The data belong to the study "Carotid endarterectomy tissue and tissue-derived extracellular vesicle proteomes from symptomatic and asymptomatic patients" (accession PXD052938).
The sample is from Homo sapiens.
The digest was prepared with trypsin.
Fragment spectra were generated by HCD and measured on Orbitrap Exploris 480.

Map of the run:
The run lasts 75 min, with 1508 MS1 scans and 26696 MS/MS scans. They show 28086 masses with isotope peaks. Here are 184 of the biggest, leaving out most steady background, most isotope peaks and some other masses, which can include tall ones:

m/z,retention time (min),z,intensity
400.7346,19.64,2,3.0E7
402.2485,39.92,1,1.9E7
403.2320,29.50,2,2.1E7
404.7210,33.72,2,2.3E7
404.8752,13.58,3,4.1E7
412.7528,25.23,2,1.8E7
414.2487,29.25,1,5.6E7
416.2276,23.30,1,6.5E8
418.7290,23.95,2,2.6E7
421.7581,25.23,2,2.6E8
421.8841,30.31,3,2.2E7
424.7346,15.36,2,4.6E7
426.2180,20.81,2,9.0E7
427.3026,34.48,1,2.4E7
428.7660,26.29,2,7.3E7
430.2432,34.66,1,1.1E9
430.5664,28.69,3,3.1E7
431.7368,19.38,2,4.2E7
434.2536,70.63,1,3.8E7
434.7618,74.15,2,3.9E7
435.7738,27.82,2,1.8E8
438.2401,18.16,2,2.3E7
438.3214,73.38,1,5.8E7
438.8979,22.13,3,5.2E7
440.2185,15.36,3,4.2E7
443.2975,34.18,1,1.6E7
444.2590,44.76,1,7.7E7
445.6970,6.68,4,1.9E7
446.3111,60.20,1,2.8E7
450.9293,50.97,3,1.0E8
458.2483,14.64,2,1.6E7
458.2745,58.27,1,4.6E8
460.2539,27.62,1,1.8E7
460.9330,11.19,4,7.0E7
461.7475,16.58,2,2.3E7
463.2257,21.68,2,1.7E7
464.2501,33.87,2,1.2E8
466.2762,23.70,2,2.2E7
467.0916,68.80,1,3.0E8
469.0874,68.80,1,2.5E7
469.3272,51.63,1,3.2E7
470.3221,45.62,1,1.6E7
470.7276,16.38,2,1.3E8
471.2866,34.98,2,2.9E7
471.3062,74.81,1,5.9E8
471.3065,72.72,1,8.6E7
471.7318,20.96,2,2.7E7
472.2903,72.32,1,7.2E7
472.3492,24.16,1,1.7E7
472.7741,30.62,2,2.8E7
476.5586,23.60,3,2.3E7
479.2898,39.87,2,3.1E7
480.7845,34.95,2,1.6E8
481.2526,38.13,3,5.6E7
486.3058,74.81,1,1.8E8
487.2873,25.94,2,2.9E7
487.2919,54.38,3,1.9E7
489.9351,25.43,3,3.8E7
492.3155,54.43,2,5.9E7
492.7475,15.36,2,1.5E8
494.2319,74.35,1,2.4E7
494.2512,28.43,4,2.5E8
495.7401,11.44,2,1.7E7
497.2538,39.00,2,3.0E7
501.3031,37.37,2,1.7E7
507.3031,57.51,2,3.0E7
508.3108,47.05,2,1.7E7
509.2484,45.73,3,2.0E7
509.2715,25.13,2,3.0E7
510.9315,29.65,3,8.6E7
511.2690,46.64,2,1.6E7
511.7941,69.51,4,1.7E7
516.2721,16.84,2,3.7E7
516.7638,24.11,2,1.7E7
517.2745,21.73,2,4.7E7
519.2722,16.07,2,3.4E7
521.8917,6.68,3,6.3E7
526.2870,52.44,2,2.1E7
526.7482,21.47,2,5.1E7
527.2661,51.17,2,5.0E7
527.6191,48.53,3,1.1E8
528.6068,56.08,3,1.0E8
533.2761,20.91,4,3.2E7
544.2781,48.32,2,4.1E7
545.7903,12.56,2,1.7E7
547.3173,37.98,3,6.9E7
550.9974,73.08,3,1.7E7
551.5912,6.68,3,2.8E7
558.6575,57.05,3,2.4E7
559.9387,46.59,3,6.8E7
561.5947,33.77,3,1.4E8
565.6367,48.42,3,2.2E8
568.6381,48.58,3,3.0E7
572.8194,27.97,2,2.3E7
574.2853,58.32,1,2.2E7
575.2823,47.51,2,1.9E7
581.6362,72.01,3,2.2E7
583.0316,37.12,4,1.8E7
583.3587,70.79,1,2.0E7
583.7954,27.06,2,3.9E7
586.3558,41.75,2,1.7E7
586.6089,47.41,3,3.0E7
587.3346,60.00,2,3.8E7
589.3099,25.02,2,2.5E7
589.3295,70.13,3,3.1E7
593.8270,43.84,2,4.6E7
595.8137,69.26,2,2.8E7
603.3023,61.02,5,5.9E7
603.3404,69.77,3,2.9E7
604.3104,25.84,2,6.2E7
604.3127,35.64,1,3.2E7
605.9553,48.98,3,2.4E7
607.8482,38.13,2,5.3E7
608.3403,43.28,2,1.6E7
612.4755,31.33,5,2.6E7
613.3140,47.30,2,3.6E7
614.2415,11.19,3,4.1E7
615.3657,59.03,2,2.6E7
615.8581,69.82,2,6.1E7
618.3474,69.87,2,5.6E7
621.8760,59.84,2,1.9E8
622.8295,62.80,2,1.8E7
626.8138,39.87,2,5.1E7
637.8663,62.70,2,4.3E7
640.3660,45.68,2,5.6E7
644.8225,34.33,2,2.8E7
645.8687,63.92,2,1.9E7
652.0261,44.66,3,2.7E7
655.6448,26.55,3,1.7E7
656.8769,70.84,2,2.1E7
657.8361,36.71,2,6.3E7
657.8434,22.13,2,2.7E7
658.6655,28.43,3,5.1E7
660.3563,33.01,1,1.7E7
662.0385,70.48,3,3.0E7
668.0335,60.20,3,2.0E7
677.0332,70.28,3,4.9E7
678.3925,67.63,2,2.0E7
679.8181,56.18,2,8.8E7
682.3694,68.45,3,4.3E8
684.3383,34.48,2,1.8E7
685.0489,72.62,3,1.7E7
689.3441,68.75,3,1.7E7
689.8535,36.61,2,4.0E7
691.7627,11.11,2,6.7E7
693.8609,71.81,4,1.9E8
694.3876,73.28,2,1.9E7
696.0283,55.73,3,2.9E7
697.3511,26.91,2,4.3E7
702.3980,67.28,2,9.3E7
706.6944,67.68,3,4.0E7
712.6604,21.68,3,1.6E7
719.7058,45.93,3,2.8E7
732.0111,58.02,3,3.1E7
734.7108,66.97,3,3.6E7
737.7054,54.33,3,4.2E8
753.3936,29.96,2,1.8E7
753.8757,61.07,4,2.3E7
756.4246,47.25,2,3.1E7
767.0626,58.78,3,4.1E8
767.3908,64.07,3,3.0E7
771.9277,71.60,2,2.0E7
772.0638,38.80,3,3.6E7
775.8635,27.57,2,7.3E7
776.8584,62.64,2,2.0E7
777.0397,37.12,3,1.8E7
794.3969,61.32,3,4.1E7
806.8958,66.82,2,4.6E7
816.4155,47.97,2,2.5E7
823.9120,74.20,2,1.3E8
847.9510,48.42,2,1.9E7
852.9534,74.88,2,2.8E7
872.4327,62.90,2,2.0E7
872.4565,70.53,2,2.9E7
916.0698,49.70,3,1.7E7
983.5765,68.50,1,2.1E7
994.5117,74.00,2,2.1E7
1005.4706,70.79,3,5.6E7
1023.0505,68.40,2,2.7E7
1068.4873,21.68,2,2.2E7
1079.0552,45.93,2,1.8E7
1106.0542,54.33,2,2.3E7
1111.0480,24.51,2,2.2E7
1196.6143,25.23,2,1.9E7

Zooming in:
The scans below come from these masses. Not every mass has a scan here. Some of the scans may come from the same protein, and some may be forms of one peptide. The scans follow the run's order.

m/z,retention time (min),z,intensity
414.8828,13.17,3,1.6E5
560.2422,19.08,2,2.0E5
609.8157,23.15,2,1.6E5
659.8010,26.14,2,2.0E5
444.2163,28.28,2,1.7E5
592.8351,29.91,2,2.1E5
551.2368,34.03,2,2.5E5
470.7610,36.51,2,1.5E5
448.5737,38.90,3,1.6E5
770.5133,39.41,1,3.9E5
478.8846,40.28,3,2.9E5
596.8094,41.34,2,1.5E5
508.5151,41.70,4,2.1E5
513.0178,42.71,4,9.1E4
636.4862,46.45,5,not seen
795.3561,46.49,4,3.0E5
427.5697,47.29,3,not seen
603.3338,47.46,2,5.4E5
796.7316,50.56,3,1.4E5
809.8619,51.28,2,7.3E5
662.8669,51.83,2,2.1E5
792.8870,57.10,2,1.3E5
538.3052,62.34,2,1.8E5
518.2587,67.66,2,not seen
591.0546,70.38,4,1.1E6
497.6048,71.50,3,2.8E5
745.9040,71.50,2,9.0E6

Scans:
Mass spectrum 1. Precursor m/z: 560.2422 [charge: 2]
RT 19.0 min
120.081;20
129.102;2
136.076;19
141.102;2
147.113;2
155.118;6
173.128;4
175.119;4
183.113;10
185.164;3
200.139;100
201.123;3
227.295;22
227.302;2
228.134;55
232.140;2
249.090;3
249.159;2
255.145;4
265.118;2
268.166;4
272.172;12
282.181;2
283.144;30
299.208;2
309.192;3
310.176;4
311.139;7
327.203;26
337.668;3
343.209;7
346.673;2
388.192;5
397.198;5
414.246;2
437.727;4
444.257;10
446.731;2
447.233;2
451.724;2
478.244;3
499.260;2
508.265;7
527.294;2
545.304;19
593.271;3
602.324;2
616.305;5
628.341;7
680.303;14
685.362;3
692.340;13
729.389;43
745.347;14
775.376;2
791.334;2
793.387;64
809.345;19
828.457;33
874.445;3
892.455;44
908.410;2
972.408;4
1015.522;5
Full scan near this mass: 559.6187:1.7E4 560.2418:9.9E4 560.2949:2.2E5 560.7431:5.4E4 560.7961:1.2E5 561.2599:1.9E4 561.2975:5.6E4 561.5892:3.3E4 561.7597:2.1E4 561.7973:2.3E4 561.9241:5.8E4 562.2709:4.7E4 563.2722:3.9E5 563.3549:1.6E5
Putative peptide: FYESDVM[Oxidation]GR
Probability: 98%
Peak assignments: 120.081 [immonium F] | 136.076 [immonium Y] | 175.119 [y1] | 232.140 [y2] | 283.144 [a2] | 311.139 [b2] | 414.246 [y4-CH4SO] | 478.244 [y4] | 593.271 [y5] | 616.305 [y6-CH4SO] | 680.303 [y6] | 745.347 [y7-CH4SO] | 791.334 [y7-H2O] | 809.345 [y7] | 908.410 [y8-CH4SO] | 972.408 [y8]

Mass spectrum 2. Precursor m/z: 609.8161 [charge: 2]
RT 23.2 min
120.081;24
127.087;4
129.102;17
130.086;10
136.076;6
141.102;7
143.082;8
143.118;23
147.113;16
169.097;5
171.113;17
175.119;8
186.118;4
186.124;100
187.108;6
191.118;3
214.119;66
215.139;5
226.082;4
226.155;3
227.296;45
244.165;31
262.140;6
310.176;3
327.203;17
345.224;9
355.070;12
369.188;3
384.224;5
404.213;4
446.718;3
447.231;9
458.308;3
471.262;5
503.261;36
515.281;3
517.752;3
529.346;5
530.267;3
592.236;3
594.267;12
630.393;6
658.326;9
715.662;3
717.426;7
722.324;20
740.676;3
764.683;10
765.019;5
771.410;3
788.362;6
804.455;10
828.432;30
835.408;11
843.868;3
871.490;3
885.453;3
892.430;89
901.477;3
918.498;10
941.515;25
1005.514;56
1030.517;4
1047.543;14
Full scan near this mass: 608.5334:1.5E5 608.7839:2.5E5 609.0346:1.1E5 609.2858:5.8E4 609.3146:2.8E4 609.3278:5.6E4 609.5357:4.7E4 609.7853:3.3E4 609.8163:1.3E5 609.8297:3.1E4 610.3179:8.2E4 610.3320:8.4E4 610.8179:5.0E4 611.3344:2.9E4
Putative peptide: NVIGLQM[Oxidation]GTNR
Probability: 99%
Peak assignments: 143.118 [int IG-CO] | 171.113 [int IG] | 175.119 [y1] | 186.124 [a2] | 214.119 [b2] | 310.176 [b3-NH3] | 327.203 [b3] | 384.224 [b4] | 446.718 [y8 2+] | 447.231 [y4] | 471.262 [y9-CH4SO 2+] | 503.261 [y9 2+] | 530.267 [y5-CH4SO] | 594.267 [y5] | 658.326 [y6-CH4SO] | 722.324 [y6] | 771.410 [y7-CH4SO] | 828.432 [y8-CH4SO] | 835.408 [y7] | 892.430 [y8] | 941.515 [y9-CH4SO] | 1005.514 [y9]

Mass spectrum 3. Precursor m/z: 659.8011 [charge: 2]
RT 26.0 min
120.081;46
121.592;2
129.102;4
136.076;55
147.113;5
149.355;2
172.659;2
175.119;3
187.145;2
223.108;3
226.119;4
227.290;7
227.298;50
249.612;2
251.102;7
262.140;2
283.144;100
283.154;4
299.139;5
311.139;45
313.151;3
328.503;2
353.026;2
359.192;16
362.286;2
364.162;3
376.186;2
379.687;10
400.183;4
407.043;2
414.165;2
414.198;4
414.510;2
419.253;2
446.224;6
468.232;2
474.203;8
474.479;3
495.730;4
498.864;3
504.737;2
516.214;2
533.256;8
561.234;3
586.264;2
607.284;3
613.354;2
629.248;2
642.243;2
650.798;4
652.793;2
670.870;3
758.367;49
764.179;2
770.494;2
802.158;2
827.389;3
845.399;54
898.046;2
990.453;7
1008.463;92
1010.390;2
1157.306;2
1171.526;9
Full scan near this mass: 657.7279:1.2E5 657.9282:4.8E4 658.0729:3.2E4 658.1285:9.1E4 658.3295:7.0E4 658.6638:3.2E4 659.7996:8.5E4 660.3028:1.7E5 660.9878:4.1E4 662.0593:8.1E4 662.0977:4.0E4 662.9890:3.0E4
Putative peptide: FYYSPQSSPDK
Probability: 99%
Peak assignments: 120.081 [immonium F] | 129.102 [y1-H2O] | 136.076 [immonium Y] | 147.113 [y1] | 223.108 [int YS-CO] | 226.119 [int PQ] | 251.102 [int YS] | 262.140 [y2] | 283.144 [a2] | 311.139 [b2] | 313.151 [int SPQ] | 359.192 [y3] | 379.687 [y7 2+] | 400.183 [int SPQS] | 414.165 [int YYS] | 414.198 [y8-H2O 2+] | 446.224 [y4] | 474.203 [b3] | 495.730 [y9-H2O 2+] | 504.737 [y9 2+] | 533.256 [y5] | 561.234 [b4] | 586.264 [y10 2+] | 650.798 [parent-H2O 2+] | 758.367 [y7] | 827.389 [y8-H2O] | 845.399 [y8] | 990.453 [y9-H2O] | 1008.463 [y9] | 1171.526 [y10]

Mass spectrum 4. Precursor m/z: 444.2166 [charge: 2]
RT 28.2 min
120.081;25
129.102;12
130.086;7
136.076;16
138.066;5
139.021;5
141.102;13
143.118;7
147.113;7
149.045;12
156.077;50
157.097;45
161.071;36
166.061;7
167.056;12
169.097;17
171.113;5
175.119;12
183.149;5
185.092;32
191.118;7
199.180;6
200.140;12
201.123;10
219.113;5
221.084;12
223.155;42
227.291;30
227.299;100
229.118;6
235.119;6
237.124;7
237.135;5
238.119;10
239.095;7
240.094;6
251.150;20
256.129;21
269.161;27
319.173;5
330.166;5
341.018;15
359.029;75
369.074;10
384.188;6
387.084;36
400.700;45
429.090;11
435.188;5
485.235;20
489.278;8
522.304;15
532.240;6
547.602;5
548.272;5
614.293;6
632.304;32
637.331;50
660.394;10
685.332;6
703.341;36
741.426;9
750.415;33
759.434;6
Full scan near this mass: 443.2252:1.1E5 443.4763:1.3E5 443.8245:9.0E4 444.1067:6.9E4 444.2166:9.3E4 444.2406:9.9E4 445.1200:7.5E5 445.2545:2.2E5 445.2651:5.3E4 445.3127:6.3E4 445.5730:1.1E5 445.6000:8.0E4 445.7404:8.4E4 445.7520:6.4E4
Putative peptide: SPAFTDLH
Probability: 99%
Peak assignments: 120.081 [immonium F] | 138.066 [y1-H2O] | 156.077 [y1] | 157.097 [a2] | 185.092 [b2] | 238.119 [b3-H2O] | 251.150 [y2-H2O] | 256.129 [b3] | 269.161 [y2] | 330.166 [int TDL] | 384.188 [y3] | 400.700 [y7 2+] | 435.188 [int AFTD] | 485.235 [y4] | 532.240 [int PAFTD] | 614.293 [y5-H2O] | 632.304 [y5] | 685.332 [y6-H2O] | 703.341 [y6]

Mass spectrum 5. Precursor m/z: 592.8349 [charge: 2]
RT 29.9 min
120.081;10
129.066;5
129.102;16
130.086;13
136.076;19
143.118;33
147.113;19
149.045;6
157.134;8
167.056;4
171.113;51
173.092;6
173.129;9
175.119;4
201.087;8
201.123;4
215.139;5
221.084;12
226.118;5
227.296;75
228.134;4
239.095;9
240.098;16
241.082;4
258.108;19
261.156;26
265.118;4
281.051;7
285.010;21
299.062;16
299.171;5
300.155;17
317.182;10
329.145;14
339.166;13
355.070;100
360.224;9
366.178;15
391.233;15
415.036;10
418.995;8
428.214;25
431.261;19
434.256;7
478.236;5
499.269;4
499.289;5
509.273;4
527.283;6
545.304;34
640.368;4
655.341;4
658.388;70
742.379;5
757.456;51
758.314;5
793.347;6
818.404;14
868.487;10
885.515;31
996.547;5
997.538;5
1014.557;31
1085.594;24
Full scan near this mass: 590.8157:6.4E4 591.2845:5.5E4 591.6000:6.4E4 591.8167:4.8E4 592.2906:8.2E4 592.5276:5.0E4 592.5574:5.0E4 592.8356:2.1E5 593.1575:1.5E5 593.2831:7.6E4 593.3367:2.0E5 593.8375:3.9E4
Putative peptide: VAEQVLNAVNK
Probability: 99%
Peak assignments: 129.102 [y1-H2O] | 130.086 [y1-NH3] | 143.118 [a2] | 147.113 [y1] | 171.113 [b2] | 173.092 [int AE-CO] | 201.087 [int AE] | 228.134 [int QV] | 240.098 [int EQ-H2O] | 258.108 [int EQ] | 261.156 [y2] | 299.171 [int LNA] | 300.155 [b3] | 329.145 [int AEQ] | 360.224 [y3] | 428.214 [b4] | 431.261 [y4] | 499.269 [y9-NH3 2+] | 499.289 [a5] | 509.273 [b5-H2O] | 527.283 [b5] | 545.304 [y5] | 640.368 [b6] | 658.388 [y6] | 757.456 [y7] | 868.487 [y8-NH3] | 885.515 [y8] | 996.547 [y9-H2O] | 997.538 [y9-NH3] | 1014.557 [y9] | 1085.594 [y10]

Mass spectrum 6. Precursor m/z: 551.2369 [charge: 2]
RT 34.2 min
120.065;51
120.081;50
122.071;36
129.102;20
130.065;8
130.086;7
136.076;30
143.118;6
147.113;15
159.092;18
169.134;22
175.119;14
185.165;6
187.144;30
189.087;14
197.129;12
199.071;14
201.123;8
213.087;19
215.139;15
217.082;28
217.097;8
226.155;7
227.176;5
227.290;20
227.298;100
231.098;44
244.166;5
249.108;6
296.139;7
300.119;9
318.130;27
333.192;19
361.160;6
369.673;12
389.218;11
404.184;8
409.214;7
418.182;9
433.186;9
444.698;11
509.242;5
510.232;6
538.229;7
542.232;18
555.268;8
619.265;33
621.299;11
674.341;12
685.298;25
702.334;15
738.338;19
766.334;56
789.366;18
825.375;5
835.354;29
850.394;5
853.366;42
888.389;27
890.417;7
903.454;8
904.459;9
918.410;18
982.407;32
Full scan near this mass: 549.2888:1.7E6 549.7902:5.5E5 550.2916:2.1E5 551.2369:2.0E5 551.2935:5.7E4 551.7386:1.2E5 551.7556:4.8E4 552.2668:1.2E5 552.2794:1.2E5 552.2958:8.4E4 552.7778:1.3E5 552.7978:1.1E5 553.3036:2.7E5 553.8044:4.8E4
Putative peptide: M[Oxidation]REWFSET
Probability: 98%
Peak assignments: 120.065 [y1] | 120.081 [immonium F] | 159.092 [immonium W] | 231.098 [y2-H2O] | 249.108 [y2] | 318.130 [y3-H2O] | 418.182 [b6-H2O 2+] | 433.186 [b3] | 542.232 [parent-H2O 2+] | 555.268 [b4-CH4SO] | 619.265 [b4] | 702.334 [b5-CH4SO] | 738.338 [a5] | 766.334 [b5] | 789.366 [b6-CH4SO] | 825.375 [a6] | 835.354 [b6-H2O] | 853.366 [b6] | 918.410 [b7-CH4SO] | 982.407 [b7]

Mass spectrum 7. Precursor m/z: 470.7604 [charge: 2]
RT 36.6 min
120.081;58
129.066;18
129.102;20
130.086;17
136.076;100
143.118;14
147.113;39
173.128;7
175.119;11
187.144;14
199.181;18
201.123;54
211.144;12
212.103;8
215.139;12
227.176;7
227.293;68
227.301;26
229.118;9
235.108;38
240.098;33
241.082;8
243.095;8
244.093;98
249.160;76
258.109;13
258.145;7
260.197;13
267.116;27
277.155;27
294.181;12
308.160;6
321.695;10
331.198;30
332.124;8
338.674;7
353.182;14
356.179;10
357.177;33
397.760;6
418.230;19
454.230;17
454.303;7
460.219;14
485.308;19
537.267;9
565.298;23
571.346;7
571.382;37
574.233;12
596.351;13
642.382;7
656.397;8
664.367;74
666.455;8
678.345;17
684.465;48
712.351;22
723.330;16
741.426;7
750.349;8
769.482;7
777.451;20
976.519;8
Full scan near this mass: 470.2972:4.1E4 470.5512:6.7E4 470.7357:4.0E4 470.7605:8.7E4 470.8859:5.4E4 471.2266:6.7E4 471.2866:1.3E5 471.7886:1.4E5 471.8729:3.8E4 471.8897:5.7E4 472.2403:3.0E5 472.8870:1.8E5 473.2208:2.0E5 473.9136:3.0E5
Putative peptide: YLVFSPSK
Probability: 99%
Peak assignments: 120.081 [immonium F] | 129.102 [y1-H2O] | 130.086 [y1-NH3] | 136.076 [immonium Y] | 147.113 [y1] | 249.160 [a2] | 277.155 [b2] | 331.198 [y3] | 418.230 [y4] | 565.298 [y5] | 664.367 [y6] | 777.451 [y7]

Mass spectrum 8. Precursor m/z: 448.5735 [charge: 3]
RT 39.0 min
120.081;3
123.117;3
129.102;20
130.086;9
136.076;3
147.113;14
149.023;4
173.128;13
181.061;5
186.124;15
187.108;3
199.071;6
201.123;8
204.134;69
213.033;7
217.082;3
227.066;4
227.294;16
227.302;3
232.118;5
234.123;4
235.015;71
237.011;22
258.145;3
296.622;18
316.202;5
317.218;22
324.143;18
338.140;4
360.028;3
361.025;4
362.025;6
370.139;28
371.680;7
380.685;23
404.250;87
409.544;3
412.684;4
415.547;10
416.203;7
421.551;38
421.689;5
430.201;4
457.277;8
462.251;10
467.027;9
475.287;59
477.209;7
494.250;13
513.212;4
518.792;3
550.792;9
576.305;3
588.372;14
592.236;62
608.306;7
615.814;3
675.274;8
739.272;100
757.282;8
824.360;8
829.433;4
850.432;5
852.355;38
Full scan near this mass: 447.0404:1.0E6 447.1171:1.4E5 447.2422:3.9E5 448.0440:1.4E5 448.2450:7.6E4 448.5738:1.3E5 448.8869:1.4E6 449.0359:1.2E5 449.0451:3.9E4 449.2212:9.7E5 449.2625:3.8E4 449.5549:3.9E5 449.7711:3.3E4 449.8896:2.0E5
Putative peptide: no confident match

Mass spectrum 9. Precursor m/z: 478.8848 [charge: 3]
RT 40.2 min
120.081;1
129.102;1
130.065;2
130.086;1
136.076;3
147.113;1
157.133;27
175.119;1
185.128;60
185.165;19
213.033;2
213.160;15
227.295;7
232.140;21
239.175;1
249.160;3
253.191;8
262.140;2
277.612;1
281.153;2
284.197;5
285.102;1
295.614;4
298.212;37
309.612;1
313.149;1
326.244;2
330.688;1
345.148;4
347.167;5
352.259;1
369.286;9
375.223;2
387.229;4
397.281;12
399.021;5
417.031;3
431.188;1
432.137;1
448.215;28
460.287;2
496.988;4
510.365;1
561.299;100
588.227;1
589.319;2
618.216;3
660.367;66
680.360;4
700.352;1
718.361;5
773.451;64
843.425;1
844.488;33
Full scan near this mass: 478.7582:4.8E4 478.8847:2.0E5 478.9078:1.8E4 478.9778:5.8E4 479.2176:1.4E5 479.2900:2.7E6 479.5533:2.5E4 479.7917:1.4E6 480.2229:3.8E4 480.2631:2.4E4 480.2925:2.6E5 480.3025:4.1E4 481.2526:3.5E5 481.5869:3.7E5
Putative peptide: M[Oxidation]HM[Oxidation]WVEDVLDK
Probability: 90%
Peak assignments: 129.102 [y1-H2O] | 130.086 [y1-NH3] | 147.113 [y1] | 262.140 [y2] | 285.102 [b2] | 309.612 [b4 2+] | 375.223 [y3] | 432.137 [b3] | 589.319 [y5] | 618.216 [b4] | 700.352 [y6-H2O] | 718.361 [y6]

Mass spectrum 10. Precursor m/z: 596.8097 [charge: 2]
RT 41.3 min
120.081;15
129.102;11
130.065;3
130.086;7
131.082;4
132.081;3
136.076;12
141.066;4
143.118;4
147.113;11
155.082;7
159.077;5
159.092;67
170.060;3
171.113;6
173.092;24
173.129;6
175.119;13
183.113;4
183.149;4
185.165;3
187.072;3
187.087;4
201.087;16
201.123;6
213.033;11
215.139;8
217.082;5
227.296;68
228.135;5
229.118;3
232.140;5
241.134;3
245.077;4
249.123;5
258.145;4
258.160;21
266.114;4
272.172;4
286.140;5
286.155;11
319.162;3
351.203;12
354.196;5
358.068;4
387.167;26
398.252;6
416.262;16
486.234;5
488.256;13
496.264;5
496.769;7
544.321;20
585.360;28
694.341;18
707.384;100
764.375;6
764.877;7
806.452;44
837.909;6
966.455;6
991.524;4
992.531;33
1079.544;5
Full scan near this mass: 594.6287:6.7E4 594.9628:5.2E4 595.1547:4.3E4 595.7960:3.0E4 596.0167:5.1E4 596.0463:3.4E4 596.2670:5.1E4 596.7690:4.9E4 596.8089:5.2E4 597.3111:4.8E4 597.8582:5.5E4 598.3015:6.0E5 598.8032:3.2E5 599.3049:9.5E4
Putative peptide: AEWVYQGAIR
Probability: 99%
Peak assignments: 136.076 [immonium Y] | 159.092 [immonium W] | 173.092 [a2] | 175.119 [y1] | 201.087 [b2] | 258.160 [int WV-CO] | 286.155 [int WV] | 354.196 [y6 2+] | 387.167 [b3] | 398.252 [y4-H2O] | 416.262 [y4] | 486.234 [b4] | 488.256 [y8-NH3 2+] | 496.769 [y8 2+] | 544.321 [y5] | 707.384 [y6] | 806.452 [y7] | 992.531 [y8]

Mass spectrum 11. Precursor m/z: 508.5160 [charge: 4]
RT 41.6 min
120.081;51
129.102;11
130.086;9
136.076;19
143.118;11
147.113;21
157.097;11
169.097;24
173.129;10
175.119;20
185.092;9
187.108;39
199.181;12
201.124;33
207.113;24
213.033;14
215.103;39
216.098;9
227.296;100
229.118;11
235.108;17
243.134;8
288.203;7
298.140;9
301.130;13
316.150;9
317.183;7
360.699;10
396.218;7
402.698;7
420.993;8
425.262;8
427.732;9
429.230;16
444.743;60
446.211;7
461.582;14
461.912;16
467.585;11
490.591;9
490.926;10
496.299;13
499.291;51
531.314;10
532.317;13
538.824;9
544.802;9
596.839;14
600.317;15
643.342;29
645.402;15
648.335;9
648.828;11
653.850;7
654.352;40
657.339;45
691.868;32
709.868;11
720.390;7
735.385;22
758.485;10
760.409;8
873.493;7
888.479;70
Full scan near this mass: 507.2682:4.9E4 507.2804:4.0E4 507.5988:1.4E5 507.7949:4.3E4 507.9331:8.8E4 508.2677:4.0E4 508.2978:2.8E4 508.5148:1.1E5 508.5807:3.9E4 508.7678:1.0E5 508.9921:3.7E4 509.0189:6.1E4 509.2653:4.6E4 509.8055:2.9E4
Putative peptide: VDLSFSPS[Dehydrated]QSLPASHAHLR
Probability: 80%
Alternative assignments: VDLSFSPSQS[Dehydrated]LPASHAHLR, probability 5%
Peak assignments, taking the likeliest candidate: 120.081 [immonium F] | 157.097 [int SP-CO] | 169.097 [int PA] | 173.129 [int LS-CO] | 175.119 [y1] | 185.092 [int SP] | 187.108 [a2] | 201.124 [int LS] | 207.113 [int SF-CO] | 215.103 [b2] | 216.098 [int QS] | 229.118 [int DL] | 235.108 [int SF] | 288.203 [y2] | 298.140 [int DLS-H2O] | 316.150 [int DLS] | 317.183 [y5 2+] | 360.699 [y6 2+] | 396.218 [y7 2+] | 425.262 [y3] | 429.230 [y12 3+] | 444.743 [y8 2+] | 461.582 [y13 3+] | 461.912 [y13 3+ iso1] | 490.591 [y14 3+] | 490.926 [y14 3+ iso1] | 496.299 [y4] | 544.802 [y10 2+] | 600.317 [y11-NH3 2+] | 643.342 [y12 2+] | 691.868 [y13 2+] | 720.390 [y6] | 735.385 [y14 2+] | 888.479 [y8]

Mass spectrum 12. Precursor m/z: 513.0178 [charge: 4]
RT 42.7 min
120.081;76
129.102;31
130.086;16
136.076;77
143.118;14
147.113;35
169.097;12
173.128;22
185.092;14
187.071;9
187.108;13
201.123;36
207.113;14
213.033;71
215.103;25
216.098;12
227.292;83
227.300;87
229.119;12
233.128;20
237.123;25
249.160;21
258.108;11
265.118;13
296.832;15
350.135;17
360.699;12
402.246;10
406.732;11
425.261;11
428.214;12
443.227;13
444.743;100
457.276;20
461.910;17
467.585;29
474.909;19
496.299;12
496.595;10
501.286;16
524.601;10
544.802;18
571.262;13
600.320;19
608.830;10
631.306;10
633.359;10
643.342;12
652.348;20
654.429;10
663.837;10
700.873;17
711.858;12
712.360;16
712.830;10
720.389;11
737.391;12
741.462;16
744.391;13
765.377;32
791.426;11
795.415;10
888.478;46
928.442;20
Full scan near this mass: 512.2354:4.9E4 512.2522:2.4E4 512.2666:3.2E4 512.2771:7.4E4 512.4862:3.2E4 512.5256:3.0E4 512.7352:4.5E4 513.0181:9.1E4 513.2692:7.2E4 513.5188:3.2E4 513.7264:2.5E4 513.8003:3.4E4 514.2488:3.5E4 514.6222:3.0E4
Putative peptide: VDLSFSPSQSLPASHAHLR
Probability: 99%
Peak assignments: 120.081 [immonium F] | 187.108 [a2] | 215.103 [b2] | 296.832 [y8 3+] | 360.699 [y6 2+] | 425.261 [y3] | 444.743 [y8 2+] | 467.585 [y13 3+] | 496.299 [y4] | 496.595 [y14 3+] | 501.286 [y9 2+] | 544.802 [y10 2+] | 600.320 [y11-NH3 2+] | 608.830 [y11 2+] | 631.306 [b6-H2O] | 633.359 [y5] | 643.342 [y12-H2O 2+] | 652.348 [y12 2+] | 700.873 [y13 2+] | 720.389 [y6] | 744.391 [y14 2+] | 791.426 [y7] | 888.478 [y8]

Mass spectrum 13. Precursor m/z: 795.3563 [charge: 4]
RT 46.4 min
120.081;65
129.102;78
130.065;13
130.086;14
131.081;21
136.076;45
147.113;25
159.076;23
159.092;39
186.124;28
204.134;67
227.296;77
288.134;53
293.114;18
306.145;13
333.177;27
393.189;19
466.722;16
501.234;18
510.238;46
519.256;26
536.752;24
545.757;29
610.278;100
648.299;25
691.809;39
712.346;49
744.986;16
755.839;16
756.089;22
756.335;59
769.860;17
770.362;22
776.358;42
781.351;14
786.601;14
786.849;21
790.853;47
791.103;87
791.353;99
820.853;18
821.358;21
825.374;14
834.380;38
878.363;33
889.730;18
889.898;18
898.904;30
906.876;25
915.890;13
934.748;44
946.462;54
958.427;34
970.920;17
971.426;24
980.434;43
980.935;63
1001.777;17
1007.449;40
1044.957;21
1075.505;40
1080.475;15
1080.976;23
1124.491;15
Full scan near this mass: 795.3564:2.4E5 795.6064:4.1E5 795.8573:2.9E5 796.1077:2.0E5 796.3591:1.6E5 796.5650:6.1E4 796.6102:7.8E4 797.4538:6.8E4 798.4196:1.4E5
Putative peptide: GTFAHRDFSAEYEEDGKYEGLQEWEGK
Probability: 99%
Peak assignments: 120.081 [immonium F] | 129.102 [y1-H2O] | 130.086 [y1-NH3] | 131.081 [a2] | 136.076 [immonium Y] | 147.113 [y1] | 159.076 [b2] | 159.092 [immonium W] | 186.124 [y2-H2O] | 204.134 [y2] | 288.134 [b3-H2O] | 293.114 [int EY] | 306.145 [b3] | 333.177 [y3] | 393.189 [b7 2+] | 466.722 [b8 2+] | 501.234 [b9-H2O 2+] | 510.238 [b9 2+] | 519.256 [y4] | 536.752 [b10-H2O 2+] | 545.757 [b10 2+] | 610.278 [b11 2+] | 648.299 [y5] | 691.809 [b12 2+] | 712.346 [y12 2+] | 744.986 [b19 3+] | 755.839 [y25 4+] | 756.089 [y25 4+ iso1] | 756.335 [b13 2+] | 769.860 [y13 2+] | 770.362 [y13 2+ iso1] | 776.358 [y6] | 790.853 [parent-H2O 4+] | 791.103 [parent-NH3 4+] | 791.353 [parent-NH3 4+ iso1] | 820.853 [b14 2+] | 821.358 [b14 2+ iso1] | 825.374 [y14-H2O 2+] | 834.380 [y14 2+] | 878.363 [b15 2+] | 889.898 [y15-H2O 2+] | 898.904 [y15 2+] | 906.876 [b16 2+] | 934.748 [y23 3+] | 946.462 [y8] | 958.427 [y24 3+] | 970.920 [b17 2+] | 971.426 [y16-H2O 2+] | 980.434 [y16 2+] | 980.935 [y16 2+ iso1] | 1007.449 [y25 3+] | 1044.957 [y17 2+] | 1075.505 [y9] | 1080.475 [y18 2+] | 1080.976 [y18 2+ iso1]

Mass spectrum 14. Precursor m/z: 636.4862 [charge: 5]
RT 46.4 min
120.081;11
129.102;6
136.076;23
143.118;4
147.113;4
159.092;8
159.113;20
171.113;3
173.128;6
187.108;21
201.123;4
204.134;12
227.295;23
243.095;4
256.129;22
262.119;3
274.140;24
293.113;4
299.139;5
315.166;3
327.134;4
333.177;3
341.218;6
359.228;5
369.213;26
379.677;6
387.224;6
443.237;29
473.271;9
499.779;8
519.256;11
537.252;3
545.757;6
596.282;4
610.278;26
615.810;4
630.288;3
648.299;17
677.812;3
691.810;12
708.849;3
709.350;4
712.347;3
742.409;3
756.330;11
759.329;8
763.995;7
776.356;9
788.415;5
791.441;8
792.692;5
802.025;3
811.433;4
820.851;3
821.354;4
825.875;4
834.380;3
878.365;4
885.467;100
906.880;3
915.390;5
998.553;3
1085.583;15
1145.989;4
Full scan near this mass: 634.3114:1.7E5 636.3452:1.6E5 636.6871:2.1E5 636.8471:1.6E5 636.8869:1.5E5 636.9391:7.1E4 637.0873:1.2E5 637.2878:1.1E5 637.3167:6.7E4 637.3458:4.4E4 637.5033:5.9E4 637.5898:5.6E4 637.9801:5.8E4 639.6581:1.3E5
Same neutral mass as scan 13, at another charge and at about the same time. Shared peaks include scan 13's y1, y2, y3, y4, y5, y6, y12 2+ and y14 2+.
Putative peptide: GTFAHRDFSAEYEEDGKYEGLQEWEGK
Probability: 99%
Peak assignments: 120.081 [immonium F] | 129.102 [y1-H2O] | 136.076 [immonium Y] | 147.113 [y1] | 159.092 [immonium W] | 187.108 [y2-NH3] | 204.134 [y2] | 315.166 [y3-H2O] | 333.177 [y3] | 379.677 [y6-H2O 2+] | 519.256 [y4] | 545.757 [b10 2+] | 610.278 [b11 2+] | 630.288 [y5-H2O] | 648.299 [y5] | 691.810 [b12 2+] | 712.347 [y12 2+] | 756.330 [b13 2+] | 759.329 [y6-NH3] | 763.995 [b20 3+] | 776.356 [y6] | 820.851 [b14 2+] | 821.354 [b14 2+ iso1] | 825.875 [y14-NH3 2+] | 834.380 [y14 2+] | 878.365 [b15 2+] | 906.880 [b16 2+]

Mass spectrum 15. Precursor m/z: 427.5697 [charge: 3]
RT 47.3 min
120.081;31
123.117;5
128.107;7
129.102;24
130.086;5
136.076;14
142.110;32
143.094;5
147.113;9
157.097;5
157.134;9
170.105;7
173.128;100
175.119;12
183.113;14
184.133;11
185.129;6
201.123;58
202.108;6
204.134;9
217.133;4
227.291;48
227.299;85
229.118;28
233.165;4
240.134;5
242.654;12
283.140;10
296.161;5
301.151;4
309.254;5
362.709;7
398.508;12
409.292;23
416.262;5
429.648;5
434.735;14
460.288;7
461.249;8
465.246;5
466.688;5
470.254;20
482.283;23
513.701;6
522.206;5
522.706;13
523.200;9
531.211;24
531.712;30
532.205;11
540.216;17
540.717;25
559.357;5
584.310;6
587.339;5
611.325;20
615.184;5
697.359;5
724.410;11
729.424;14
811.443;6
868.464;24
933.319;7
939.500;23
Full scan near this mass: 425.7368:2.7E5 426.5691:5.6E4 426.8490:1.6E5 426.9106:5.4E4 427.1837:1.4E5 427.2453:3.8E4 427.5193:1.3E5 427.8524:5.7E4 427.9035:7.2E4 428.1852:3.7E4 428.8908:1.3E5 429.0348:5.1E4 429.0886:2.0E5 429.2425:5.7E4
Putative peptide: LDIAGSLEGHLR
Probability: 99%
Peak assignments: 175.119 [y1] | 201.123 [a2] | 229.118 [b2] | 362.709 [y6 2+] | 434.735 [y8 2+] | 461.249 [y9-H2O 2+] | 482.283 [y4] | 584.310 [y11 2+] | 611.325 [y5] | 724.410 [y6] | 811.443 [y7] | 868.464 [y8] | 939.500 [y9]

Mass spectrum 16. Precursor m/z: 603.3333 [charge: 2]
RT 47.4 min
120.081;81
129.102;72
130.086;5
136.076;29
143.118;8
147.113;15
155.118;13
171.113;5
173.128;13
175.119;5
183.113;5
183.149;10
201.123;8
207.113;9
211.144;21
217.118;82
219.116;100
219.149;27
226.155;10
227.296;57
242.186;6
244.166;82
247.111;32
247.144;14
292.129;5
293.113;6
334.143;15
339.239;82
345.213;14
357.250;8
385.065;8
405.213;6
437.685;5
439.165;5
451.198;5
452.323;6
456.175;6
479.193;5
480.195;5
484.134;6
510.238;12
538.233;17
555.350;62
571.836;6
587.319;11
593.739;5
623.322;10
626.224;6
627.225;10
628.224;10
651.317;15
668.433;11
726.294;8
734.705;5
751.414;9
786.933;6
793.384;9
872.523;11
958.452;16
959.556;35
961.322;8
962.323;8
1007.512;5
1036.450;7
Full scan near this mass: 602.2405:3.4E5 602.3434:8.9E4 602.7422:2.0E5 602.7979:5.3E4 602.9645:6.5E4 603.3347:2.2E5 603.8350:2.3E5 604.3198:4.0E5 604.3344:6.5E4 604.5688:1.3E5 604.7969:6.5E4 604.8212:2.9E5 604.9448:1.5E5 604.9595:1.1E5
Putative peptide: M[Oxidation]VSGFIPLKPT
Probability: 99%
Peak assignments: 120.081 [immonium F] | 183.113 [b2-CH4SO] | 217.118 [y2] | 219.116 [a2] | 247.111 [b2] | 292.129 [int SGF] | 334.143 [b3] | 339.239 [int PLK] | 345.213 [y3] | 405.213 [int SGFI] | 452.323 [int IPLK] | 510.238 [a5] | 538.233 [b5] | 555.350 [y5] | 587.319 [b6-CH4SO] | 623.322 [a6] | 651.317 [b6] | 668.433 [y6] | 872.523 [y8] | 959.556 [y9]

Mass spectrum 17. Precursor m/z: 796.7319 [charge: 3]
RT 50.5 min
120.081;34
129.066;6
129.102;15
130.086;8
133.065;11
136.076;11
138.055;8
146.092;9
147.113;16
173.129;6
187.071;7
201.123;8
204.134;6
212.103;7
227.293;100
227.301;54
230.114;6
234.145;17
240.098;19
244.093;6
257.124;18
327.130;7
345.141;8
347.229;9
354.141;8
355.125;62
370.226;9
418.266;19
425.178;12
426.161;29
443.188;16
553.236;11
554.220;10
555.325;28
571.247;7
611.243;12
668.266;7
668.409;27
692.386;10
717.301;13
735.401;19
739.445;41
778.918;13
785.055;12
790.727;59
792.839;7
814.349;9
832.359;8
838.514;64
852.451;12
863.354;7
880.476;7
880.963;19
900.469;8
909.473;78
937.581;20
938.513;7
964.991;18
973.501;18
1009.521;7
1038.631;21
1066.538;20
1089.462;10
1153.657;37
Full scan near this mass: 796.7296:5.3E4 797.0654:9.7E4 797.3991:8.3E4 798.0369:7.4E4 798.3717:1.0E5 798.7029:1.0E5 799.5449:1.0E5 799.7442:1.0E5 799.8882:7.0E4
Putative peptide: QQN[Deamidated]AQGGFSSTQDTVVALHALSK
Probability: 95%
Peak assignments: 120.081 [immonium F] | 129.102 [y1-H2O] | 130.086 [y1-NH3] | 147.113 [y1] | 187.071 [int N[Deamidated]A] | 201.123 [y4-NH3 2+] | 212.103 [int TQ-H2O] | 230.114 [int TQ] | 234.145 [y2] | 240.098 [b2-NH3] | 244.093 [int QN[Deamidated]] | 257.124 [b2] | 327.130 [int TQD-H2O] | 345.141 [int TQD] | 347.229 [y3] | 354.141 [b3-H2O] | 355.125 [b3-NH3] | 370.226 [y7 2+] | 418.266 [y4] | 425.178 [b4-H2O] | 426.161 [b4-NH3] | 443.188 [b4] | 553.236 [b5-H2O] | 554.220 [b5-NH3] | 555.325 [y5] | 571.247 [b5] | 611.243 [b6-NH3] | 668.266 [b7-NH3] | 668.409 [y6] | 735.401 [y14 2+] | 739.445 [y7] | 778.918 [y15 2+] | 790.727 [parent-H2O 3+] | 814.349 [b8-H2O] | 832.359 [b8] | 838.514 [y8] | 852.451 [y16 2+] | 880.963 [y17 2+] | 900.469 [y18-H2O 2+] | 909.473 [y18 2+] | 937.581 [y9] | 964.991 [y19-NH3 2+] | 973.501 [y19 2+] | 1038.631 [y10] | 1066.538 [y21 2+] | 1089.462 [b11-H2O] | 1153.657 [y11]

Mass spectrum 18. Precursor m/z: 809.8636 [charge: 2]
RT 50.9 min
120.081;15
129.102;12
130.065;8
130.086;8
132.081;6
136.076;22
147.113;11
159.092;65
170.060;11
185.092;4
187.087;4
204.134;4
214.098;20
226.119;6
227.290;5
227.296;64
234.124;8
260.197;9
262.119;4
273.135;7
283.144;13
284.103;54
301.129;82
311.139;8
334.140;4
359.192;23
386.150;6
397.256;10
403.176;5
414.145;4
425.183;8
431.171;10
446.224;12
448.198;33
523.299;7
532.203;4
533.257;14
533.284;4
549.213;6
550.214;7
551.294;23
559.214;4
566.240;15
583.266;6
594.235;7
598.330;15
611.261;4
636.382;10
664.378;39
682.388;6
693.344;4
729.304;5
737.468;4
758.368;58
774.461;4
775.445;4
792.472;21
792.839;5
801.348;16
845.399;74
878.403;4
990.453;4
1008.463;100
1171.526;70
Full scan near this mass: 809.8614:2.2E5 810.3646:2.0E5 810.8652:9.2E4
Relative to scan 3, the neutral mass is about 300.12 Da heavier. Recurring here: that scan's y1, y3, y4, y5, y7, y8, y9 and y10. Shifted by that mass: that scan's b2 to 611.261 (b4 here).
Putative peptide: WNFYYSPQSSPDK
Probability: 99%
Peak assignments: 120.081 [immonium F] | 129.102 [y1-H2O] | 130.086 [y1-NH3] | 136.076 [immonium Y] | 147.113 [y1] | 159.092 [immonium W] | 185.092 [int SP] | 226.119 [int PQ] | 234.124 [int NF-CO] | 262.119 [int NF] | 273.135 [a2] | 283.144 [int FY-CO] | 284.103 [b2-NH3] | 301.129 [b2] | 311.139 [int FY] | 359.192 [y3] | 425.183 [int NFY] | 431.171 [b3-NH3] | 446.224 [y4] | 448.198 [b3] | 533.257 [y5] | 583.266 [a4] | 594.235 [b4-NH3] | 611.261 [b4] | 758.368 [y7] | 801.348 [parent-NH3 2+] | 845.399 [y8] | 990.453 [y9-H2O] | 1008.463 [y9] | 1171.526 [y10]

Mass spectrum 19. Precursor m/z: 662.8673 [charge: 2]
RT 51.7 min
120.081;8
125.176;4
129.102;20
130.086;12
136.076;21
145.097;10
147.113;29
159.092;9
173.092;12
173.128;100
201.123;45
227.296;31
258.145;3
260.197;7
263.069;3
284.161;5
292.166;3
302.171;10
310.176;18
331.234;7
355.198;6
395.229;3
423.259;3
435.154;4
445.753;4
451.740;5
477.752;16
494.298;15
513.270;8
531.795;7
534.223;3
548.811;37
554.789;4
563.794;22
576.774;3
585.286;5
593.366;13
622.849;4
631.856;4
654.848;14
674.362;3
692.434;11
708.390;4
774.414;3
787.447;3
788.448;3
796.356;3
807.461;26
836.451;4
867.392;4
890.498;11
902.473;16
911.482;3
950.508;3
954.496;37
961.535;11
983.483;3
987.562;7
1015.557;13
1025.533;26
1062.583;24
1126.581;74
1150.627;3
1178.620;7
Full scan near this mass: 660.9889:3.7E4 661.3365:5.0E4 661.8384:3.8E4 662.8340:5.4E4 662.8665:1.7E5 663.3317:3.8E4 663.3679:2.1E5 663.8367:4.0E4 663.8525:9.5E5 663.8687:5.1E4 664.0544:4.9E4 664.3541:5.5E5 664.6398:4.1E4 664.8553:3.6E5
Putative peptide: LDFREIQIYK
Probability: 98%
Peak assignments: 120.081 [immonium F] | 129.102 [y1-H2O] | 130.086 [y1-NH3] | 136.076 [immonium Y] | 147.113 [y1] | 201.123 [a2] | 292.166 [y2-H2O] | 310.176 [y2] | 423.259 [y3] | 451.740 [b7 2+] | 548.811 [y8 2+] | 774.414 [b6] | 902.473 [b7] | 987.562 [a8] | 1015.557 [b8] | 1150.627 [a9] | 1178.620 [b9]
Another precursor seems to contribute: TVTAM[Oxidation]DVVYALK, 2+, precursor 663.85. Ions: 260.197 [y2] | 302.171 [b3] | 331.234 [y3] | 494.298 [y4] | 593.366 [y5] | 692.434 [y6] | 807.461 [y7] | 954.496 [y8] | 1025.533 [y9] | 1126.581 [y10]

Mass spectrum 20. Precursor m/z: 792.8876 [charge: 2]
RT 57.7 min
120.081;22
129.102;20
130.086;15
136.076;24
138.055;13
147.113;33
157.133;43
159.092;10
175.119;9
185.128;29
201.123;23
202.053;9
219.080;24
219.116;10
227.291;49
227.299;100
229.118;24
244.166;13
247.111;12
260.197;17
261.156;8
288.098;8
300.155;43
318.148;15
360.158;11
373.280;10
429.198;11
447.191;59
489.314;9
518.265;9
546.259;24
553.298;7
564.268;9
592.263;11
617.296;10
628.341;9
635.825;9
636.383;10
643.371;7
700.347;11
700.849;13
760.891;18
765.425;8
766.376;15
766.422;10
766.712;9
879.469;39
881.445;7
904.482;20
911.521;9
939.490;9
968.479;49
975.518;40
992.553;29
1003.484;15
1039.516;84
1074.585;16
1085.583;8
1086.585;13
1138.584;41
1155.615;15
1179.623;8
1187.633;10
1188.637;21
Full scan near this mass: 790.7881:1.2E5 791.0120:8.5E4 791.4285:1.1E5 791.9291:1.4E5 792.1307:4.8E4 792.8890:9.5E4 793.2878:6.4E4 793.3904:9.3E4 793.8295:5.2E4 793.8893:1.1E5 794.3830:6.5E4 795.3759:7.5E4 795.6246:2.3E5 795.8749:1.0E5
Putative peptide: DLAM[Oxidation]VASDMM[Dioxidation]VLLK
Probability: 50%
Alternative assignments: DLAM[Oxidation]VASDM[Dioxidation]MVLLK, probability 40%
Peak assignments, taking the likeliest candidate: 129.102 [y1-H2O] | 130.086 [y1-NH3] | 147.113 [y1] | 201.123 [a2] | 229.118 [b2] | 260.197 [y2] | 300.155 [b3] | 318.148 [int AM[Oxidation]V] | 373.280 [y3] | 447.191 [b4] | 518.265 [a5] | 546.259 [b5] | 553.298 [b6-CH4SO] | 617.296 [b6] | 760.891 [parent-CH4SO 2+] | 766.422 [y6] | 881.445 [y7] | 968.479 [y8] | 1039.516 [y9] | 1138.584 [y10]

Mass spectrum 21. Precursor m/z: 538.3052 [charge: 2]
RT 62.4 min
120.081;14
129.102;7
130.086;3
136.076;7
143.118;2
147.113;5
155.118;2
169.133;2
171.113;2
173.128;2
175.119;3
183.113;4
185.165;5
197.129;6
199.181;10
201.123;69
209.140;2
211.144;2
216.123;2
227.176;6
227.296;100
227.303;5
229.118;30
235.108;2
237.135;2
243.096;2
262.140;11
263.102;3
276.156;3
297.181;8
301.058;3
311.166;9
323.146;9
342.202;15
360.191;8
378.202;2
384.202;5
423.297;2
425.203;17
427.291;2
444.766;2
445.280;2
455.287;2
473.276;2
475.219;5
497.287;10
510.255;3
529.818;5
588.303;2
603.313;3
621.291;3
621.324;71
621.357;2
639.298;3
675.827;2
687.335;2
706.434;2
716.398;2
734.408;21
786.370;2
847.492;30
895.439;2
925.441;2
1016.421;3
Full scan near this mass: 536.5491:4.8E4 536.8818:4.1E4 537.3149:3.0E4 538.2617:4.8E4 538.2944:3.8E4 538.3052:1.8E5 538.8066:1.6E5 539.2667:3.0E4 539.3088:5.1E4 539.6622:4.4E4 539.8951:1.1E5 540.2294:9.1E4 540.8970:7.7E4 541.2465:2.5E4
Putative peptide: N[Deamidated]IILPVYDK
Probability: 98%
Peak assignments: 129.102 [y1-H2O] | 130.086 [y1-NH3] | 136.076 [immonium Y] | 147.113 [y1] | 169.133 [int PV-CO] | 197.129 [int PV] | 199.181 [int II-CO] | 201.123 [a2] | 211.144 [int LP] | 227.176 [int II] | 229.118 [b2] | 262.140 [y2] | 311.166 [y5 2+] | 342.202 [b3] | 360.191 [int PVY] | 423.297 [int ILPV] | 425.203 [y3] | 427.291 [a4] | 455.287 [b4] | 473.276 [int LPVY] | 475.219 [int PVYD] | 603.313 [y5-H2O] | 621.324 [y5] | 716.398 [y6-H2O] | 734.408 [y6] | 847.492 [y7]

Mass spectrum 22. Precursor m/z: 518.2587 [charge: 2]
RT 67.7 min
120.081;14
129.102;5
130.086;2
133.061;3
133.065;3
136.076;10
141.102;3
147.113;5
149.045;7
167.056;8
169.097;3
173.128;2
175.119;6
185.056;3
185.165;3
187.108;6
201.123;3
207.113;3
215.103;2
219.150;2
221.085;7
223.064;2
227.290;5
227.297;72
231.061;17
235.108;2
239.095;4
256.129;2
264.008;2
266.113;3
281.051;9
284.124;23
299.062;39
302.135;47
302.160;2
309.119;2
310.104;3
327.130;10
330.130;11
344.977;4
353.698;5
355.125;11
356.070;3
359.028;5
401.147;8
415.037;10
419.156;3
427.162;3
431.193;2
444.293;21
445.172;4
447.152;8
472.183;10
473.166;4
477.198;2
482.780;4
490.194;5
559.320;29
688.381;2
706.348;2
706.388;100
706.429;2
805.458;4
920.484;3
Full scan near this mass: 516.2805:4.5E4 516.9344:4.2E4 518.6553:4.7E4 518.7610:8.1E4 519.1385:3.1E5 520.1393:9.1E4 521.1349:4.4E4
Putative peptide: DN[Deamidated]VFDGLVR
Probability: 99%
Peak assignments: 120.081 [immonium F] | 175.119 [y1] | 187.108 [int N[Deamidated]V-CO] | 215.103 [int N[Deamidated]V] | 231.061 [b2] | 302.135 [a3] | 330.130 [b3] | 353.698 [y6 2+] | 444.293 [y4] | 477.198 [b4] | 559.320 [y5] | 688.381 [y6-H2O] | 706.388 [y6] | 805.458 [y7] | 920.484 [y8]

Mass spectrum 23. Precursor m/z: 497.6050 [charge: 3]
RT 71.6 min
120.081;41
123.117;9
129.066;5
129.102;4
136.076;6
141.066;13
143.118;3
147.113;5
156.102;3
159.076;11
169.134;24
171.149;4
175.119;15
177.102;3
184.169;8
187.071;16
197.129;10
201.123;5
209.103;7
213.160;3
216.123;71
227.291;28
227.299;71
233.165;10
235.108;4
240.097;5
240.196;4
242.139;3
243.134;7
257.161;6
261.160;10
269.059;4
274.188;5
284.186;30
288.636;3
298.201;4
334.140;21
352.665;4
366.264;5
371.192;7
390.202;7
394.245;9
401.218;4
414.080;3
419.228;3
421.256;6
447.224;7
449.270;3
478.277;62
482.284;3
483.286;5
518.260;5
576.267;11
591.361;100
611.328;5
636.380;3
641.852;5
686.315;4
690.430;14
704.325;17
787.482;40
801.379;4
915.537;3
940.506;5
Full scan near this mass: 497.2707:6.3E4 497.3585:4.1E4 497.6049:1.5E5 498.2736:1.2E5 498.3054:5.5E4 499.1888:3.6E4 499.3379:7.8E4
Putative peptide: ADFLEQPVLGFVR
Probability: 99%
Peak assignments: 120.081 [immonium F] | 159.076 [a2] | 169.134 [int PV-CO] | 175.119 [y1] | 187.071 [b2] | 197.129 [int PV] | 213.160 [int VL] | 233.165 [int FL-CO] | 243.134 [int LE] | 257.161 [y2-NH3] | 261.160 [int FL] | 274.188 [y2] | 334.140 [b3] | 371.192 [int LEQ] | 390.202 [int FLE] | 394.245 [y7 2+] | 419.228 [a4] | 421.256 [y3] | 447.224 [b4] | 478.277 [y4] | 518.260 [int FLEQ] | 576.267 [b5] | 591.361 [y5] | 686.315 [b6-H2O] | 690.430 [y6] | 704.325 [b6] | 787.482 [y7] | 801.379 [b7] | 915.537 [y8]

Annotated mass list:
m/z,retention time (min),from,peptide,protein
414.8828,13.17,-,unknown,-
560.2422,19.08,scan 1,FYESDVM[Oxidation]GR,A2M
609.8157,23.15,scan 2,NVIGLQM[Oxidation]GTNR,TAGLN2
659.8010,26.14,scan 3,FYYSPQSSPDK,APOB
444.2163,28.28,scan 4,SPAFTDLH,APOB
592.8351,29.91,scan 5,VAEQVLNAVNK,SCPEP1
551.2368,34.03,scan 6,M[Oxidation]REWFSET,APOC1
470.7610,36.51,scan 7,YLVFSPSK,A2M
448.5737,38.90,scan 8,unknown,-
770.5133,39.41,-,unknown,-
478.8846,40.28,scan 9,M[Oxidation]HM[Oxidation]WVEDVLDK,PCYOX1
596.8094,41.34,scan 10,AEWVYQGAIR,APOB
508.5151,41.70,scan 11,VDLSFSPS[Dehydrated]QSLPASHAHLR (site uncertain),A2M
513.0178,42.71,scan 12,VDLSFSPSQSLPASHAHLR,A2M
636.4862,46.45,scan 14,GTFAHRDFSAEYEEDGKYEGLQEWEGK,APOB
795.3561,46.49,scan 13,GTFAHRDFSAEYEEDGKYEGLQEWEGK,APOB
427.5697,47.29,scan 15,LDIAGSLEGHLR,APOB
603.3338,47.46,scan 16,M[Oxidation]VSGFIPLKPT,A2M (or a close relative)
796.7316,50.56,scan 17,QQN[Deamidated]AQGGFSSTQDTVVALHALSK,A2M
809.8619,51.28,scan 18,WNFYYSPQSSPDK,APOB
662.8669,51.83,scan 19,LDFREIQIYK,APOB
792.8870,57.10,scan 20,DLAM[Oxidation]VASDMM[Dioxidation]VLLK (site uncertain),SCPEP1
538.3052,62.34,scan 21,N[Deamidated]IILPVYDK,APOB
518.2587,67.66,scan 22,DN[Deamidated]VFDGLVR,APOB
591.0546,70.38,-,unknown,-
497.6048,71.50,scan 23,ADFLEQPVLGFVR,SLC4A1
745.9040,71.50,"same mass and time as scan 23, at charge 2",ADFLEQPVLGFVR,SLC4A1

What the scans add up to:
- Scans 1, 7, 11, 12, 16 and 17: 5 peptides of Alpha-2-macroglobulin (A2M, P01023). These scans cover residues 449-456, 568-586, 707-715, 1241-1263 and 1385-1395 of its 1474 residues. 1 of the peptides could also come from a close relative.
- Scans 3, 4, 10, 13, 14, 15, 18, 19, 21 and 22: 9 peptides of Apolipoprotein B-100 (APOB, P04114). These scans cover residues 3659-3670, 3674-3682, 3763-3772, 3947-3973, 3980-3987, 4022-4034, 4112-4121 and 4169-4177 of its 4563 residues.
- Scans 5 and 20: 2 peptides of Retinoid-inducible serine carboxypeptidase (SCPEP1, Q9HB40). These scans cover residues 134-147 and 233-243 of its 452 residues.